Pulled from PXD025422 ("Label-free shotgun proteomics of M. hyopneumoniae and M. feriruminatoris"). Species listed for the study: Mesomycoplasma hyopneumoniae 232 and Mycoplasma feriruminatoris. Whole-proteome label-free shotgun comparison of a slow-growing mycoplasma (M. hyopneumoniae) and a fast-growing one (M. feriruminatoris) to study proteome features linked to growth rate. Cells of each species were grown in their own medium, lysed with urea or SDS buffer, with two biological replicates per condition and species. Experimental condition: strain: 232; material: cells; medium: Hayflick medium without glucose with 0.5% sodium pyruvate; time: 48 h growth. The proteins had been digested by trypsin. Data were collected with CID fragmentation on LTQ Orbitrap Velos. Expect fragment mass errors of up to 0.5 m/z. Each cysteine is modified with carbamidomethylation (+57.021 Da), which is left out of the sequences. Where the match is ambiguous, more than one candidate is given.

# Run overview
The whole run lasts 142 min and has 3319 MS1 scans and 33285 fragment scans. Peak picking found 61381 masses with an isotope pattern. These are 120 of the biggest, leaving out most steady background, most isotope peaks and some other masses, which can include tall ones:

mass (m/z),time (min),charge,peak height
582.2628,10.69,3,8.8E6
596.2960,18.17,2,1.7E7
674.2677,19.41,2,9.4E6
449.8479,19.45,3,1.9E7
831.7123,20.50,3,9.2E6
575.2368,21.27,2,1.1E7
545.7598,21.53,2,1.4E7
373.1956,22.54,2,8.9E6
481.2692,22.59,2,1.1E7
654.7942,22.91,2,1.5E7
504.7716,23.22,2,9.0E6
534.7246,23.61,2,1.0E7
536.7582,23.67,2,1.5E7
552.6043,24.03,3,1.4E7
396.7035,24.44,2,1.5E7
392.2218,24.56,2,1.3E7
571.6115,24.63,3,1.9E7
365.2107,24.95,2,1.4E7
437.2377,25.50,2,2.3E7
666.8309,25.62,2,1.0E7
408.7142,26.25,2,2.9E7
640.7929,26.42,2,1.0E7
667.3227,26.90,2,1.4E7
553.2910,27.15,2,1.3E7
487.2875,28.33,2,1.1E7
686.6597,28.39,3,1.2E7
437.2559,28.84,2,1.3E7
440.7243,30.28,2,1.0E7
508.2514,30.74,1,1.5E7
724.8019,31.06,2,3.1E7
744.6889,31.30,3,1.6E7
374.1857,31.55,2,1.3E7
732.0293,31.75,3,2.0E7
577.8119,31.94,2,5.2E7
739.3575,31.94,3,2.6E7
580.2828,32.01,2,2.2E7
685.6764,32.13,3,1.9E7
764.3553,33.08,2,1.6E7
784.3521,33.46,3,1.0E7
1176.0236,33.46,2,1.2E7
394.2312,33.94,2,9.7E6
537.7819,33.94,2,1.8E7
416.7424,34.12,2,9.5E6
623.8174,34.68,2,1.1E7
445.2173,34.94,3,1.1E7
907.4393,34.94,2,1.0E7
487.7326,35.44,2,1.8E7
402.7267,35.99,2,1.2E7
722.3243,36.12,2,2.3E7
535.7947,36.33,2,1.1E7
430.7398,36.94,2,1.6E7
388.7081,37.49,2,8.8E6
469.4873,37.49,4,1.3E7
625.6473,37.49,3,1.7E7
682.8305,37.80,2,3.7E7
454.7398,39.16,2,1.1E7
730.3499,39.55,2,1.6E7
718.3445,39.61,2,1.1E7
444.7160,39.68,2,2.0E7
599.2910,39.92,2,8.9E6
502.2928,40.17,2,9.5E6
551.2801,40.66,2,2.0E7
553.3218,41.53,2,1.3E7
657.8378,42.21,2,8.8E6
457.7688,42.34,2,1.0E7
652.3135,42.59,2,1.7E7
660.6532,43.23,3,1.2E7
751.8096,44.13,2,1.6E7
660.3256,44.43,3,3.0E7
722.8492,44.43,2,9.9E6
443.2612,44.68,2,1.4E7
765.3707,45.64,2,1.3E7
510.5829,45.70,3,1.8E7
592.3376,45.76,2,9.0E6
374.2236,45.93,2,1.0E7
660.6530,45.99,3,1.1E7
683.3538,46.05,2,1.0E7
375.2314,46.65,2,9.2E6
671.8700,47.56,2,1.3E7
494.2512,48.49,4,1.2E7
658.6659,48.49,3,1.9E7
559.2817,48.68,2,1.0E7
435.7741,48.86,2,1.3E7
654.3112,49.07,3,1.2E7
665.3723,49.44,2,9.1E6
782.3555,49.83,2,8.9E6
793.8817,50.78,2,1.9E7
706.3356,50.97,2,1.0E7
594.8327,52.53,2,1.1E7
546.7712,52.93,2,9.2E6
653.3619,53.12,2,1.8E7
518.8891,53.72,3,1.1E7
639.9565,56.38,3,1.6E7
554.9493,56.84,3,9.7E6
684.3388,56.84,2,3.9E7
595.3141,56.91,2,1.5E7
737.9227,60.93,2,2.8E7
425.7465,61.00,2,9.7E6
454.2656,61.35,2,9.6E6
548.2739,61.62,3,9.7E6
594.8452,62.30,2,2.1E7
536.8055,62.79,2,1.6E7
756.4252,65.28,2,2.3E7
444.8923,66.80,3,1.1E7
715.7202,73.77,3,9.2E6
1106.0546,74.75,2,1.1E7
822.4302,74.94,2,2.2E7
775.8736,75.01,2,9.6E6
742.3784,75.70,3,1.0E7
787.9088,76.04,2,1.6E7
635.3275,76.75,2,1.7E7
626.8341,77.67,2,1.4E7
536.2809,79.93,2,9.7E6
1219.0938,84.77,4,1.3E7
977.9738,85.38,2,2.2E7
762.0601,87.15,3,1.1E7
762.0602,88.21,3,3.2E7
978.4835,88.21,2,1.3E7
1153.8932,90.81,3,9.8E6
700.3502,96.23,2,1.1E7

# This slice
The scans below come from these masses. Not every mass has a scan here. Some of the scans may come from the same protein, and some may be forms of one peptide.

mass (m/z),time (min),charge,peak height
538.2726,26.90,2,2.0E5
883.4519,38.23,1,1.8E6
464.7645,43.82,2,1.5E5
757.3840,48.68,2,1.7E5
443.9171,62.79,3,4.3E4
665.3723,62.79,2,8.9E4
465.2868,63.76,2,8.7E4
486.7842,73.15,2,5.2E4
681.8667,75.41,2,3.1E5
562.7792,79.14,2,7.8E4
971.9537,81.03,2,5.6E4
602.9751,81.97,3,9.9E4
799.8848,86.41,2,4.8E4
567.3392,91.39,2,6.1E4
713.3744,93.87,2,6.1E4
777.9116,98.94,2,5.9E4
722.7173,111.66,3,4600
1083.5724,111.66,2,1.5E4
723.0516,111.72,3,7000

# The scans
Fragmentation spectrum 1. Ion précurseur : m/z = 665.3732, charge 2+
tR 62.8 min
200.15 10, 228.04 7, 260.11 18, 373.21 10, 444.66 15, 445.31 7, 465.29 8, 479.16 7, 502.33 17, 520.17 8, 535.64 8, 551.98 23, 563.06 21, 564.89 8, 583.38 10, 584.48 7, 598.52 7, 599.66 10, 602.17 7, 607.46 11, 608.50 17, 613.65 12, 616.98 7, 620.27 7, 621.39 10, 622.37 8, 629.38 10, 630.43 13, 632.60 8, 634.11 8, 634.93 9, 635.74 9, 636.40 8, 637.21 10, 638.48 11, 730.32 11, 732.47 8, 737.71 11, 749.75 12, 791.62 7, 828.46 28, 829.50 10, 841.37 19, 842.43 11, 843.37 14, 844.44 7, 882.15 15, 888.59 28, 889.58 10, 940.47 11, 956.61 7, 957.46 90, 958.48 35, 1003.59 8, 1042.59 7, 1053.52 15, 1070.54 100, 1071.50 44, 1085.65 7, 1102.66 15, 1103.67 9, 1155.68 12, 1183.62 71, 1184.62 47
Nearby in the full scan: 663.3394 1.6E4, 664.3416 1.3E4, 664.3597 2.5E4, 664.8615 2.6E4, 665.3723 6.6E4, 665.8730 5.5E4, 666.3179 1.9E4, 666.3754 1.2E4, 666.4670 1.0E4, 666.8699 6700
Interpretation: NIVDRTEEIIK
Est. probability: 99%
Protein: Lipoprotein (mhp336, Q600W8, Mesomycoplasma hyopneumoniae)
Assignments: a2 200.15, b2 228.04, y2 260.11, y3 373.21, y4 502.33, y9++ 551.98, b5 598.52, y10++ 608.50, y6 732.47, b7 828.46, b7 13C 829.50, y7 888.59, y7 13C 889.58, b8-NH3 940.47, b8 957.46, b8 13C 958.48, y8 1003.59, a9 1042.59, b9-NH3 1053.52, b9 1070.54, b9 13C 1071.50, y9-NH3 1085.65, y9 1102.66, y9 13C 1103.67, a10 1155.68, b10 1183.62, b10 13C 1184.62

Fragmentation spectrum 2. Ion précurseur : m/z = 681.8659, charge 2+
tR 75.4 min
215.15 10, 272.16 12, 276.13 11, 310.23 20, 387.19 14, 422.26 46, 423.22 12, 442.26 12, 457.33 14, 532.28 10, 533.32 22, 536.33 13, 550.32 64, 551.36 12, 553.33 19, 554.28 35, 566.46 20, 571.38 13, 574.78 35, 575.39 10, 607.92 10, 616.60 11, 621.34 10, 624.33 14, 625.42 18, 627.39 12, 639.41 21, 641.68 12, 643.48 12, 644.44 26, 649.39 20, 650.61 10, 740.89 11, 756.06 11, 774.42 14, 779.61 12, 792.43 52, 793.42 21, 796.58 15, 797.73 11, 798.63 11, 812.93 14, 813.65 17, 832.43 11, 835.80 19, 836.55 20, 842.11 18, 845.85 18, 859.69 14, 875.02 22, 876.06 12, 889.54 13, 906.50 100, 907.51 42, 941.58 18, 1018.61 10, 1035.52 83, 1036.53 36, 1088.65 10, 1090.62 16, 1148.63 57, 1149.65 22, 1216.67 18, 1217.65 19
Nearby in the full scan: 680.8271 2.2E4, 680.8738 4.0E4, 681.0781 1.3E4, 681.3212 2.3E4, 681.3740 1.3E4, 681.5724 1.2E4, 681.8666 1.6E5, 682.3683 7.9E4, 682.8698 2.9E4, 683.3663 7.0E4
Interpretation: ITIENLEQFQK
Est. probability: 99%
Protein: Lipoprotein (mhp336, Q600W8, Mesomycoplasma hyopneumoniae)
Assignments: b2 215.15, b3-H2O 310.23, y3 422.26, y3 13C 423.22, b4 457.33, y4-H2O 532.28, y4-NH3 533.32, y4 550.32, y4 13C 551.36, b5-H2O 553.33, b5-NH3 554.28, b5 571.38, y9++ 574.78, y10++ 625.42, y6-H2O 774.42, y6 792.43, y6 13C 793.42, y7 906.50, y7 13C 907.51, b8 941.58, y8 1035.52, y8 13C 1036.53, b9 1088.65, y9 1148.63, y9 13C 1149.65, b10 1216.67

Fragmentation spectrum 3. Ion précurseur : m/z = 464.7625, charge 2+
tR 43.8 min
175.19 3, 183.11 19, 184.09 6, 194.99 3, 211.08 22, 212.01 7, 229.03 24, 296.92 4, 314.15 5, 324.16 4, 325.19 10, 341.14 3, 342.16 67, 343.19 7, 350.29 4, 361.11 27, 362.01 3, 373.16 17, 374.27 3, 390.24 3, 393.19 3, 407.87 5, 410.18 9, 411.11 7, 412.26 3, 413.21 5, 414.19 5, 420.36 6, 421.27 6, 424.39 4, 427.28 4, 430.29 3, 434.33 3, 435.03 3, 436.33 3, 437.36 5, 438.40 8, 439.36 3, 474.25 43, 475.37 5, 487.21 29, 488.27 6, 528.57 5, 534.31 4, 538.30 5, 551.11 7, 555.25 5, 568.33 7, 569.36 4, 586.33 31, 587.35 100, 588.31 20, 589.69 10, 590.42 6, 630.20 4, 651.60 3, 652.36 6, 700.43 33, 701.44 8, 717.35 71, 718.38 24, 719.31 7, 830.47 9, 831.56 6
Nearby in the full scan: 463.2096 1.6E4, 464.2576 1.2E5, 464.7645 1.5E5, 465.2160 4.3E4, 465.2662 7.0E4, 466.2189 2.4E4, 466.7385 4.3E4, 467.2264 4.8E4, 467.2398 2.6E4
Interpretation: NNIIIGER
Est. probability: 99%
Protein: Lipoprotein (mhp336, Q600W8, Mesomycoplasma hyopneumoniae)
Assignments: y1 175.19, b2-H2O 211.08, b2 229.03, a3 314.15, b3-H2O 324.16, b3-NH3 325.19, b3 342.16, y3 361.11, y3 13C 362.01, a4 427.28, y4 474.25, y4 13C 475.37, b5 568.33, y5 587.35, y5 13C 588.31, y6 700.43, y6 13C 701.44

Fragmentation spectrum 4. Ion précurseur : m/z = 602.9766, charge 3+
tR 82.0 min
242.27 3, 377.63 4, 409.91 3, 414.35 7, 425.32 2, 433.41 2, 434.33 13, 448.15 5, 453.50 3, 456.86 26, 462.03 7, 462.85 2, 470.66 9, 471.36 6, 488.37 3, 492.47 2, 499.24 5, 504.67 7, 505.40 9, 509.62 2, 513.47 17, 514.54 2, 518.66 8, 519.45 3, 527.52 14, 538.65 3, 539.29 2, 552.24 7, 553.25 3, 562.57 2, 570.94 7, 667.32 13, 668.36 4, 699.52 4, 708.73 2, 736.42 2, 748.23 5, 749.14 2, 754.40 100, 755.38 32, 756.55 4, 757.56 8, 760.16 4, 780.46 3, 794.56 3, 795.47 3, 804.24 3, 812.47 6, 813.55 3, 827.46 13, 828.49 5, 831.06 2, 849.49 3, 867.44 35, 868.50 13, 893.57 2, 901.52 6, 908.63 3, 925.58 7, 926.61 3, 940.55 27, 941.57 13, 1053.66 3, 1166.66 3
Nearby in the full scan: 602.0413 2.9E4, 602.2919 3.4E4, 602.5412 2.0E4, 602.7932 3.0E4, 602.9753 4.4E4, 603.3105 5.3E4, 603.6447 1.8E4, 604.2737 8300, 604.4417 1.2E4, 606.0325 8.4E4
Interpretation: LKLDQNDLISDFEEK
Est. probability: 99%
Protein: Lipoprotein (mhp336, Q600W8, Mesomycoplasma hyopneumoniae)
Assignments: b2 242.27, b7++ 414.35, y7++ 434.33, b8++ 470.66, b9++ 527.52, y4 552.24, y4 13C 553.25, b10++ 570.94, y5 667.32, y5 13C 668.36, y6-H2O 736.42, y6 754.40, y6 13C 755.38, b13-H2O++ 757.56, b7 827.46, b7 13C 828.49, b14++ 831.06, y7 867.44, y7 13C 868.50, b8 940.55, b8 13C 941.57, b9 1053.66

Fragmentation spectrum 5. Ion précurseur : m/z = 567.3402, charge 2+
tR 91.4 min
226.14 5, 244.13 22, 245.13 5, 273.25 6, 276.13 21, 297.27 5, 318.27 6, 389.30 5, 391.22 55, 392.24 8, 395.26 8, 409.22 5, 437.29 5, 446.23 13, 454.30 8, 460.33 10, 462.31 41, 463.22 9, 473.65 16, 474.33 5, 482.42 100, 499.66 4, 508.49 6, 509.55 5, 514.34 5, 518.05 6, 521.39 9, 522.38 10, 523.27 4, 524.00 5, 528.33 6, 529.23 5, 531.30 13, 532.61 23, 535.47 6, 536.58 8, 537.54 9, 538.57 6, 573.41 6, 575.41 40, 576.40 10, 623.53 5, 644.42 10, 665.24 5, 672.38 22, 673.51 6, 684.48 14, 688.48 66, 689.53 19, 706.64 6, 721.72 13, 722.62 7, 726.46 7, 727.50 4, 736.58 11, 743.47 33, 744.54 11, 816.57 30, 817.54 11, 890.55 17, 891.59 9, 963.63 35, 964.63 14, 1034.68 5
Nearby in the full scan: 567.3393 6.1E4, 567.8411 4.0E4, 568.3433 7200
Interpretation: VAFQILAFPK
Est. probability: 99%
Protein: Lipoprotein (mhp336, Q600W8, Mesomycoplasma hyopneumoniae)
Assignments: y2-H2O 226.14, y2 244.13, b3 318.27, y3 391.22, y3 13C 392.24, b4 446.23, y4 462.31, y4 13C 463.22, y8++ 482.42, y5 575.41, y5 13C 576.40, a6 644.42, b6 672.38, b6 13C 673.51, y6 688.48, y6 13C 689.53, b7-NH3 726.46, b7 743.47, b7 13C 744.54, y7 816.57, y7 13C 817.54, b8 890.55, b8 13C 891.59, y8 963.63, y8 13C 964.63, y9 1034.68

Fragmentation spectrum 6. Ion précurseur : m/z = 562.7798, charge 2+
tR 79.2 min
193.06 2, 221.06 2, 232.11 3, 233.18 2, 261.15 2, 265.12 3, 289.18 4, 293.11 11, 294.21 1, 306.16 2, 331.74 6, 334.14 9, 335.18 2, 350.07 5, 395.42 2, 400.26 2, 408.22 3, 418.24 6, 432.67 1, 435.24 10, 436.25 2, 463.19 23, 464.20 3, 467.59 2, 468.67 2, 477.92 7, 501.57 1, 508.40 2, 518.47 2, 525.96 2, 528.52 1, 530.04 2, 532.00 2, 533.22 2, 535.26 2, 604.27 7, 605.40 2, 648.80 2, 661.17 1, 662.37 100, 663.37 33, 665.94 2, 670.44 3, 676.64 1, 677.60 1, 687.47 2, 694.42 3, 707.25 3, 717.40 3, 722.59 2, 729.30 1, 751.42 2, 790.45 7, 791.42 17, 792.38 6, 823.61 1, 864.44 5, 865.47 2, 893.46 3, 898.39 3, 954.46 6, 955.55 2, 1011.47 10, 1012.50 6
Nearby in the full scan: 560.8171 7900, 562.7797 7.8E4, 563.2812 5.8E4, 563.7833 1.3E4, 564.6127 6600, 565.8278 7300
Interpretation: IGYEPFWGR
Est. probability: 99%
Protein: Lipoprotein (mhp336, Q600W8, Mesomycoplasma hyopneumoniae)
Assignments: y2 232.11, a3 306.16, y5++ 331.74, b3 334.14, y3 418.24, a4 435.24, b4 463.19, b4 13C 464.20, y7++ 477.92, y5 662.37, y5 13C 663.37, b6 707.25, y6 791.42, y6 13C 792.38, b7 893.46, y7 954.46, y7 13C 955.55, y8 1011.47, y8 13C 1012.50

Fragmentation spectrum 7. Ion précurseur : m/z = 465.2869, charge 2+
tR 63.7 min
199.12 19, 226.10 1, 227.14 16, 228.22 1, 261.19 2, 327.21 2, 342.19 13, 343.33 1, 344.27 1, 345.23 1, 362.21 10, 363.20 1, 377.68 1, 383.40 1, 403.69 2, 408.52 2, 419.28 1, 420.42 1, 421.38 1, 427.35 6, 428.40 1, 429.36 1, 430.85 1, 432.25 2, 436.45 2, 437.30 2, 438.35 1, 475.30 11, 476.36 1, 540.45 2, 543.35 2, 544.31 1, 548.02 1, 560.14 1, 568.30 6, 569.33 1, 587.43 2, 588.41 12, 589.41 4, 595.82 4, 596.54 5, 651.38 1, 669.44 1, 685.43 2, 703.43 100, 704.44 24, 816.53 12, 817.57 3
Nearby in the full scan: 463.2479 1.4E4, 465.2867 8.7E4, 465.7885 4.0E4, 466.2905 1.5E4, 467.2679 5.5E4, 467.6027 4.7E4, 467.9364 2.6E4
Interpretation: ILDLITNK
Est. probability: 99%
Protein: Lipoprotein (mhp336, Q600W8, Mesomycoplasma hyopneumoniae)
Assignments: a2 199.12, b2 227.14, b3 342.19, y3 362.21, y3 13C 363.20, a4 427.35, y4 475.30, y4 13C 476.36, b5 568.30, b5 13C 569.33, y5 588.41, y5 13C 589.41, y6 703.43, y6 13C 704.44, y7 816.53, y7 13C 817.57

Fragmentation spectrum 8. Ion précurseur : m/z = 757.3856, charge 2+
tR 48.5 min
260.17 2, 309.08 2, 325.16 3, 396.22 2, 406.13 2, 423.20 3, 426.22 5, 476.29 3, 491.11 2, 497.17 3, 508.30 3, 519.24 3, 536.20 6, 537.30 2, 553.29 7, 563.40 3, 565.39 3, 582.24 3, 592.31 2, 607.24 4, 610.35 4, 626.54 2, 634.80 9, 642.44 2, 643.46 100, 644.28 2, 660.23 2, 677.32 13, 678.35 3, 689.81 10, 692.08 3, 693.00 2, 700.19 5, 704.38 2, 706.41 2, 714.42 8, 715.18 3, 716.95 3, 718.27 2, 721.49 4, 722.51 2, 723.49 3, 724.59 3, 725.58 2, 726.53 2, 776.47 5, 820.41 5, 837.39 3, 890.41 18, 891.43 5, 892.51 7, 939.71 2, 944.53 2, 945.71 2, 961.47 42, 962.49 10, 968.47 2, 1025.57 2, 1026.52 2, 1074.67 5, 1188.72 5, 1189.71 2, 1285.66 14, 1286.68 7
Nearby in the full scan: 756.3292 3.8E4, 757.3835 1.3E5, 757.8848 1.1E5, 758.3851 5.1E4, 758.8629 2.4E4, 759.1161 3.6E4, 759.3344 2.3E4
Interpretation: NNPNIANVNSSELK
Est. probability: 99%
Protein: Lipoprotein (mhp336, Q600W8, Mesomycoplasma hyopneumoniae)
Assignments: y2 260.17, b3-NH3 309.08, b4-NH3 423.20, y4 476.29, b5-NH3 536.20, b5-NH3 13C 537.30, b5 553.29, y5 563.40, b6-NH3 607.24, y12-H2O++ or y12-NH3++ 634.80, y12++ 643.46, y6-NH3 660.23, y6 677.32, y6 13C 678.35, y7 776.47, b8-NH3 820.41, b8 837.39, y8 890.41, y8 13C 891.43, y9-NH3 944.53, y9 961.47, y9 13C 962.49, y10 1074.67, y11 1188.72, y11 13C 1189.71, y12 1285.66, y12 13C 1286.68

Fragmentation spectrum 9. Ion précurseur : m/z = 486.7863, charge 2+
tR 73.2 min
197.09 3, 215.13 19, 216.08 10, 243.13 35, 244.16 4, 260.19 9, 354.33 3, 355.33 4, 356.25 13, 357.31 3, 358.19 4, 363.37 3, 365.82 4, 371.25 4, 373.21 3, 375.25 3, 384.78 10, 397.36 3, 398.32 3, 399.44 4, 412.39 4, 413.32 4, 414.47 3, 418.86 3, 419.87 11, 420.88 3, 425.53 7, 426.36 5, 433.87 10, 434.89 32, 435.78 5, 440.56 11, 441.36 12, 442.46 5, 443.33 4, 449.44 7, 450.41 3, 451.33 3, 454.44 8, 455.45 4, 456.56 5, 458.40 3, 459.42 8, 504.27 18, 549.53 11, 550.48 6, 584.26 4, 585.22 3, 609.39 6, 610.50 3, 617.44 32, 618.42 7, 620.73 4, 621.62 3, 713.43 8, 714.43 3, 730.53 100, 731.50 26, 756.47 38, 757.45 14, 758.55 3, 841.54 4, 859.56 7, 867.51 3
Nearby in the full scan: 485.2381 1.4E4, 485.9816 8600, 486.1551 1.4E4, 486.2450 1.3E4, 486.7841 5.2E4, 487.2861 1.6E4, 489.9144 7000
Interpretation: LELIEDLK
Est. probability: 95%
Protein: Lipoprotein (mhp336, Q600W8, Mesomycoplasma hyopneumoniae)
Assignments: a2 215.13, b2 243.13, y2 260.19, b3 356.25, y3-NH3 358.19, y3 375.25, a4 441.36, b4-H2O 451.33, y4 504.27, y5 617.44, y5 13C 618.42, b6 713.43, b6 13C 714.43, y6 730.53, y6 13C 731.50, y7-H2O 841.54, y7 859.56

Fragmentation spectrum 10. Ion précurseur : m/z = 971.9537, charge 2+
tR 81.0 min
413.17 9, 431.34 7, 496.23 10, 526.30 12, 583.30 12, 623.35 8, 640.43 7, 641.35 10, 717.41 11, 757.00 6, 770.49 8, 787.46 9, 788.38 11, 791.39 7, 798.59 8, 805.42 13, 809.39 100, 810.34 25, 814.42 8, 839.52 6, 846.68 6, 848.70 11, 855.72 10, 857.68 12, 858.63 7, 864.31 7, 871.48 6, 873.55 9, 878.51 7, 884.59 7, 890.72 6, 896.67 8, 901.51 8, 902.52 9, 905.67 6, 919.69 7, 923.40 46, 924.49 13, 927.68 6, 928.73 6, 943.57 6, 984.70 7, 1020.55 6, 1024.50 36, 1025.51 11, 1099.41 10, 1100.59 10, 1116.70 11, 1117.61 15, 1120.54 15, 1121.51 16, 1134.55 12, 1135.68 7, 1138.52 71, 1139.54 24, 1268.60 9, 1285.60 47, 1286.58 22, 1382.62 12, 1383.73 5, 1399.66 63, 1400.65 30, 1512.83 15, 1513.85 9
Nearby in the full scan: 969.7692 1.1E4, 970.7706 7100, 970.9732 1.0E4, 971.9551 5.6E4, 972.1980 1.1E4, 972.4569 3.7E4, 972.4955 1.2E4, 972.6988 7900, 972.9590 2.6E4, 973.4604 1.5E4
Interpretation: TDLTLNFNTNPESSFDK
Est. probability: 99%
Protein: Lipoprotein (mhp336, Q600W8, Mesomycoplasma hyopneumoniae)
Assignments: b4-H2O 413.17, b4 431.34, y4 496.23, b5-H2O 526.30, y5 583.30, b6-H2O 640.43, b6-NH3 641.35, y13++ 757.00, b7-H2O 787.46, b7-NH3 788.38, y7-H2O 791.39, y14-H2O++ 798.59, b7 805.42, y7 809.39, y7 13C 810.34, b8-H2O 901.51, b8-NH3 902.52, y8 923.40, y8 13C 924.49, b9 1020.55, y9 1024.50, y9 13C 1025.51, b10-NH3 1117.61, y10-H2O 1120.54, y10-NH3 1121.51, b10 1134.55, b10 13C 1135.68, y10 1138.52, y10 13C 1139.54, y11-NH3 1268.60, y11 1285.60, y11 13C 1286.58, y12-NH3 1382.62, y12-NH3 13C 1383.73, y12 1399.66, y12 13C 1400.65, y13 1512.83, y13 13C 1513.85

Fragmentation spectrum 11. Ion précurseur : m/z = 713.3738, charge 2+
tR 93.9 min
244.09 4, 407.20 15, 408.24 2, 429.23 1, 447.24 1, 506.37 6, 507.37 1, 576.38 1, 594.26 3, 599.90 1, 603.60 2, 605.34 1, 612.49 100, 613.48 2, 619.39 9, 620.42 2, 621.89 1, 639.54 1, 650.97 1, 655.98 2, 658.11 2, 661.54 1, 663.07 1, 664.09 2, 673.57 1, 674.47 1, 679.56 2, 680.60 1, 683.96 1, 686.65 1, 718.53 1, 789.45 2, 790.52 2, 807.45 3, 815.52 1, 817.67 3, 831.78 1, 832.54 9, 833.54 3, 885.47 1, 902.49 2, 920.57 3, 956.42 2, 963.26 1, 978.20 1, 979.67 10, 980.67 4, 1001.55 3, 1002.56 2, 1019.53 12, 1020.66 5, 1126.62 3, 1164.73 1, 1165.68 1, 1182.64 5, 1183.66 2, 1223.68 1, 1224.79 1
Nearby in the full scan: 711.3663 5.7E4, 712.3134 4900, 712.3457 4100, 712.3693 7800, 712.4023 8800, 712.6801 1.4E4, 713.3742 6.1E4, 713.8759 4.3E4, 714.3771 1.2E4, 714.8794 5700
Interpretation: DSPFFNVIVYPK
Est. probability: 99%
Protein: Lipoprotein (mhp336, Q600W8, Mesomycoplasma hyopneumoniae)
Assignments: y2 244.09, y3 407.20, y3 13C 408.24, y4 506.37, y4 13C 507.37, b5 594.26, y10++ 612.49, y5 619.39, y5 13C 620.42, b7 807.45, y7 832.54, y7 13C 833.54, b8 920.57, y8 979.67, y8 13C 980.67, b9-H2O 1001.55, b9 1019.53, b9 13C 1020.66, y9 1126.62, b10 1182.64, b10 13C 1183.66

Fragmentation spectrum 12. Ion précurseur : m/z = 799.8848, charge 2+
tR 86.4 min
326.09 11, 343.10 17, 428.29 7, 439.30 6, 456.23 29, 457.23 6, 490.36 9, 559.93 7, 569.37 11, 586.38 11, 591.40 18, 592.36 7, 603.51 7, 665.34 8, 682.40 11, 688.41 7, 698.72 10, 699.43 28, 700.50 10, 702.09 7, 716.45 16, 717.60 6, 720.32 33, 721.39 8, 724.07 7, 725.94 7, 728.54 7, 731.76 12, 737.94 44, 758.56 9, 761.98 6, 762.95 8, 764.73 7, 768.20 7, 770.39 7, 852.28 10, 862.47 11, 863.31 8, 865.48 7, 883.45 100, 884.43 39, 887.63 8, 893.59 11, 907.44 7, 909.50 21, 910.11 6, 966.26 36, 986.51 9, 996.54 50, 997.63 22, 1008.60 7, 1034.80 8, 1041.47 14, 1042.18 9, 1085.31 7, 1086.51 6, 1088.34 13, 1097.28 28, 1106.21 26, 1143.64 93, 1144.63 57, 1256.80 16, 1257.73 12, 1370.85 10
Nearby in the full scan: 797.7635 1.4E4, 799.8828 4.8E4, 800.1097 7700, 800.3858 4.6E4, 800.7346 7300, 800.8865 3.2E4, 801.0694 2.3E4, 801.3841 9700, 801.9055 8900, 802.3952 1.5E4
Interpretation: NNNIFIYETWER
Est. probability: 99%
Protein: Lipoprotein (mhp336, Q600W8, Mesomycoplasma hyopneumoniae)
Assignments: b3-NH3 326.09, b3 343.10, a4 428.29, b4-NH3 439.30, b4 456.23, b4 13C 457.23, y3 490.36, b5-NH3 586.38, y4 591.40, y4 13C 592.36, b5 603.51, a6 688.41, b6-NH3 699.43, b6-NH3 13C 700.50, b6 716.45, b6 13C 717.60, y5 720.32, y5 13C 721.39, b7-NH3 862.47, b7-NH3 13C 863.31, y6-H2O 865.48, y6 883.45, y6 13C 884.43, y7 996.54, y7 13C 997.63, b8 1008.60, y8 1143.64, y8 13C 1144.63, y9 1256.80, y9 13C 1257.73, y10 1370.85

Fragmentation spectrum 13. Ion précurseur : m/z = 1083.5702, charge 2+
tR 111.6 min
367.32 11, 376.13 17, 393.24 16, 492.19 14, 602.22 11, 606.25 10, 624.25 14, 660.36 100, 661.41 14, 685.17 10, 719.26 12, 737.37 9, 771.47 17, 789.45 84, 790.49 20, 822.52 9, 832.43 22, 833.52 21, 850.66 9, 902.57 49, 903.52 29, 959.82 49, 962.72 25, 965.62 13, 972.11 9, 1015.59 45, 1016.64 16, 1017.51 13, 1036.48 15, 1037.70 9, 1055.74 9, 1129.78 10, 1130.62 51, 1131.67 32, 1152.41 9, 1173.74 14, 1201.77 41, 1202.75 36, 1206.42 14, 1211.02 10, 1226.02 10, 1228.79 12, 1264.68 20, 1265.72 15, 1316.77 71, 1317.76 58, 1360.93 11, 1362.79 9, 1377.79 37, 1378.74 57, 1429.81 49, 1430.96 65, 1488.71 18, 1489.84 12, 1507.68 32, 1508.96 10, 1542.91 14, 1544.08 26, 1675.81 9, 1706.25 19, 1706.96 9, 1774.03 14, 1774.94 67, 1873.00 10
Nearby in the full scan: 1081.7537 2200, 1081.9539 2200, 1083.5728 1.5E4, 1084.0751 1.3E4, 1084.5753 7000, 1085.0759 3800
Interpretation: FTPDYIIDADLIEPAVVFK
Est. probability: 99%
Protein: Lipoprotein (mhp336, Q600W8, Mesomycoplasma hyopneumoniae)
Assignments: y3 393.24, y4 492.19, b5-H2O 606.25, b5 624.25, y6 660.36, y6 13C 661.41, b6-H2O 719.26, b6 737.37, y7-H2O 771.47, y7 789.45, y7 13C 790.49, a7 822.52, b7-H2O 832.43, b7 850.66, y8 902.57, y8 13C 903.52, y17++ 959.82, b8 965.62, y9 1015.59, y9 13C 1016.64, b9 1036.48, y10 1130.62, y10 13C 1131.67, y11 1201.77, y11 13C 1202.75, b11 1264.68, b11 13C 1265.72, y12 1316.77, y12 13C 1317.76, b12 1377.79, y13 1429.81, b13-H2O 1488.71, b13-H2O 13C 1489.84, y14 1542.91, b16 1774.03, b17 1873.00

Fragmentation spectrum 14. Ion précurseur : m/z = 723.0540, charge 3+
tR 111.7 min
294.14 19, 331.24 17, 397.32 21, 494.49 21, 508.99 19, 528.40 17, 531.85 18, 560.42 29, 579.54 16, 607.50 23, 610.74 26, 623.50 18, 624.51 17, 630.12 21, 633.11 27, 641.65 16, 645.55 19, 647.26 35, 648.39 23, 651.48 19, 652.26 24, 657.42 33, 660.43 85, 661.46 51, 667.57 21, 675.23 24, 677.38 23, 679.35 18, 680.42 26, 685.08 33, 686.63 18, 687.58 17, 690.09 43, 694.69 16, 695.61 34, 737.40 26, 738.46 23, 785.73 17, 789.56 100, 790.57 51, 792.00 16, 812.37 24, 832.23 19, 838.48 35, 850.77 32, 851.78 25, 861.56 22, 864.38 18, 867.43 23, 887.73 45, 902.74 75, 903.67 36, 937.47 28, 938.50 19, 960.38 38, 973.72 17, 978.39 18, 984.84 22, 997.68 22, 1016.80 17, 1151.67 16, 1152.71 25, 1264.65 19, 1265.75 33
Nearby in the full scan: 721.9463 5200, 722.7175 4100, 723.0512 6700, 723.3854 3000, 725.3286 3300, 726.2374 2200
Interpretation: FTPDYIIDADLIEPAVVFK with an M+1 precursor
Est. probability: 90%
Protein: Lipoprotein (mhp336, Q600W8, Mesomycoplasma hyopneumoniae)
Assignments: y2 294.14, b11++ 633.11, y6 660.43, b6 737.40, y7 789.56, y7 13C 790.57, b16++ 887.73, y8 902.74, y8 13C 903.67, b17++ or a8 937.47, b10 1151.67, b11 1264.65

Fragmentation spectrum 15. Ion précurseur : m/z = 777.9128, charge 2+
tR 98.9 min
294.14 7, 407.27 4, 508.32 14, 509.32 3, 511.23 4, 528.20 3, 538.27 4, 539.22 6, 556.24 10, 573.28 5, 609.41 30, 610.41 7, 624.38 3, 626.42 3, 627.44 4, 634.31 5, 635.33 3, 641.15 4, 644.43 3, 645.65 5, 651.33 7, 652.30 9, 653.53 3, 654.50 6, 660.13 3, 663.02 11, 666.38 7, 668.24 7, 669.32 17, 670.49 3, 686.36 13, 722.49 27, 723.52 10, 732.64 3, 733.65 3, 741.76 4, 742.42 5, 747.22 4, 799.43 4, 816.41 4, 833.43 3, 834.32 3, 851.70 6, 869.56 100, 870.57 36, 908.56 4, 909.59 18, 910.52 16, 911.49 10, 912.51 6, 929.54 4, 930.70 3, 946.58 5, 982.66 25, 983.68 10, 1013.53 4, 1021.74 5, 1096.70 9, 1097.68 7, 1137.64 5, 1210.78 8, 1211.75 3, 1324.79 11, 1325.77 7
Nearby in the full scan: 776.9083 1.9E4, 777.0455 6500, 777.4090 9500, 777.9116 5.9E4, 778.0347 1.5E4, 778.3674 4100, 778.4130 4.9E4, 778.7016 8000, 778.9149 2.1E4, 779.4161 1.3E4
Interpretation: TENNNIFLTTIFK
Est. probability: 99%
Protein: Lipoprotein (mhp336, Q600W8, Mesomycoplasma hyopneumoniae)
Assignments: y2 294.14, y3 407.27, y4 508.32, y4 13C 509.32, b5-NH3 556.24, b5 573.28, y5 609.41, y5 13C 610.41, y11++ 663.02, b6-NH3 669.32, b6-NH3 13C 670.49, b6 686.36, y6 722.49, y6 13C 723.52, b7-NH3 816.41, b7 833.43, y7 869.56, y7 13C 870.57, b8-NH3 929.54, b8-NH3 13C 930.70, b8 946.58, y8 982.66, y8 13C 983.68, y9 1096.70, y9 13C 1097.68, y10 1210.78, y10 13C 1211.75, y11 1324.79, y11 13C 1325.77

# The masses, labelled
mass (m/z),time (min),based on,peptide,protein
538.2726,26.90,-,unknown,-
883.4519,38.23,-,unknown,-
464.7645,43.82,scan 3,NNIIIGER,mhp336
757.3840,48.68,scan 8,NNPNIANVNSSELK,mhp336
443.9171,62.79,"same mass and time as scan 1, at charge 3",NIVDRTEEIIK,mhp336
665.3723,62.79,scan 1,NIVDRTEEIIK,mhp336
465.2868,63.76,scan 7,ILDLITNK,mhp336
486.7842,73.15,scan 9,LELIEDLK,mhp336
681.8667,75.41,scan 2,ITIENLEQFQK,mhp336
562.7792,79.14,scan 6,IGYEPFWGR,mhp336
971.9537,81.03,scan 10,TDLTLNFNTNPESSFDK,mhp336
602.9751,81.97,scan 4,LKLDQNDLISDFEEK,mhp336
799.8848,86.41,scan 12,NNNIFIYETWER,mhp336
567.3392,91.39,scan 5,VAFQILAFPK,mhp336
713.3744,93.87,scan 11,DSPFFNVIVYPK,mhp336
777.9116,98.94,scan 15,TENNNIFLTTIFK,mhp336
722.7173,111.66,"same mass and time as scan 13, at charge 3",FTPDYIIDADLIEPAVVFK,mhp336
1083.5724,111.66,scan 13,FTPDYIIDADLIEPAVVFK,mhp336
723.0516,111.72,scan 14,FTPDYIIDADLIEPAVVFK with an M+1 precursor,mhp336

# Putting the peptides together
- Scans 1, 2, 3, 4, 5, 6, 7, 8, 9, 10, 11, 12, 13, 14 and 15: 14 peptides of Lipoprotein (mhp336, Q600W8, Mesomycoplasma hyopneumoniae). These scans cover residues 98-133, 153-160, 187-217, 298-305, 342-356, 369-389, 414-453 and 466-473 of its 490 residues.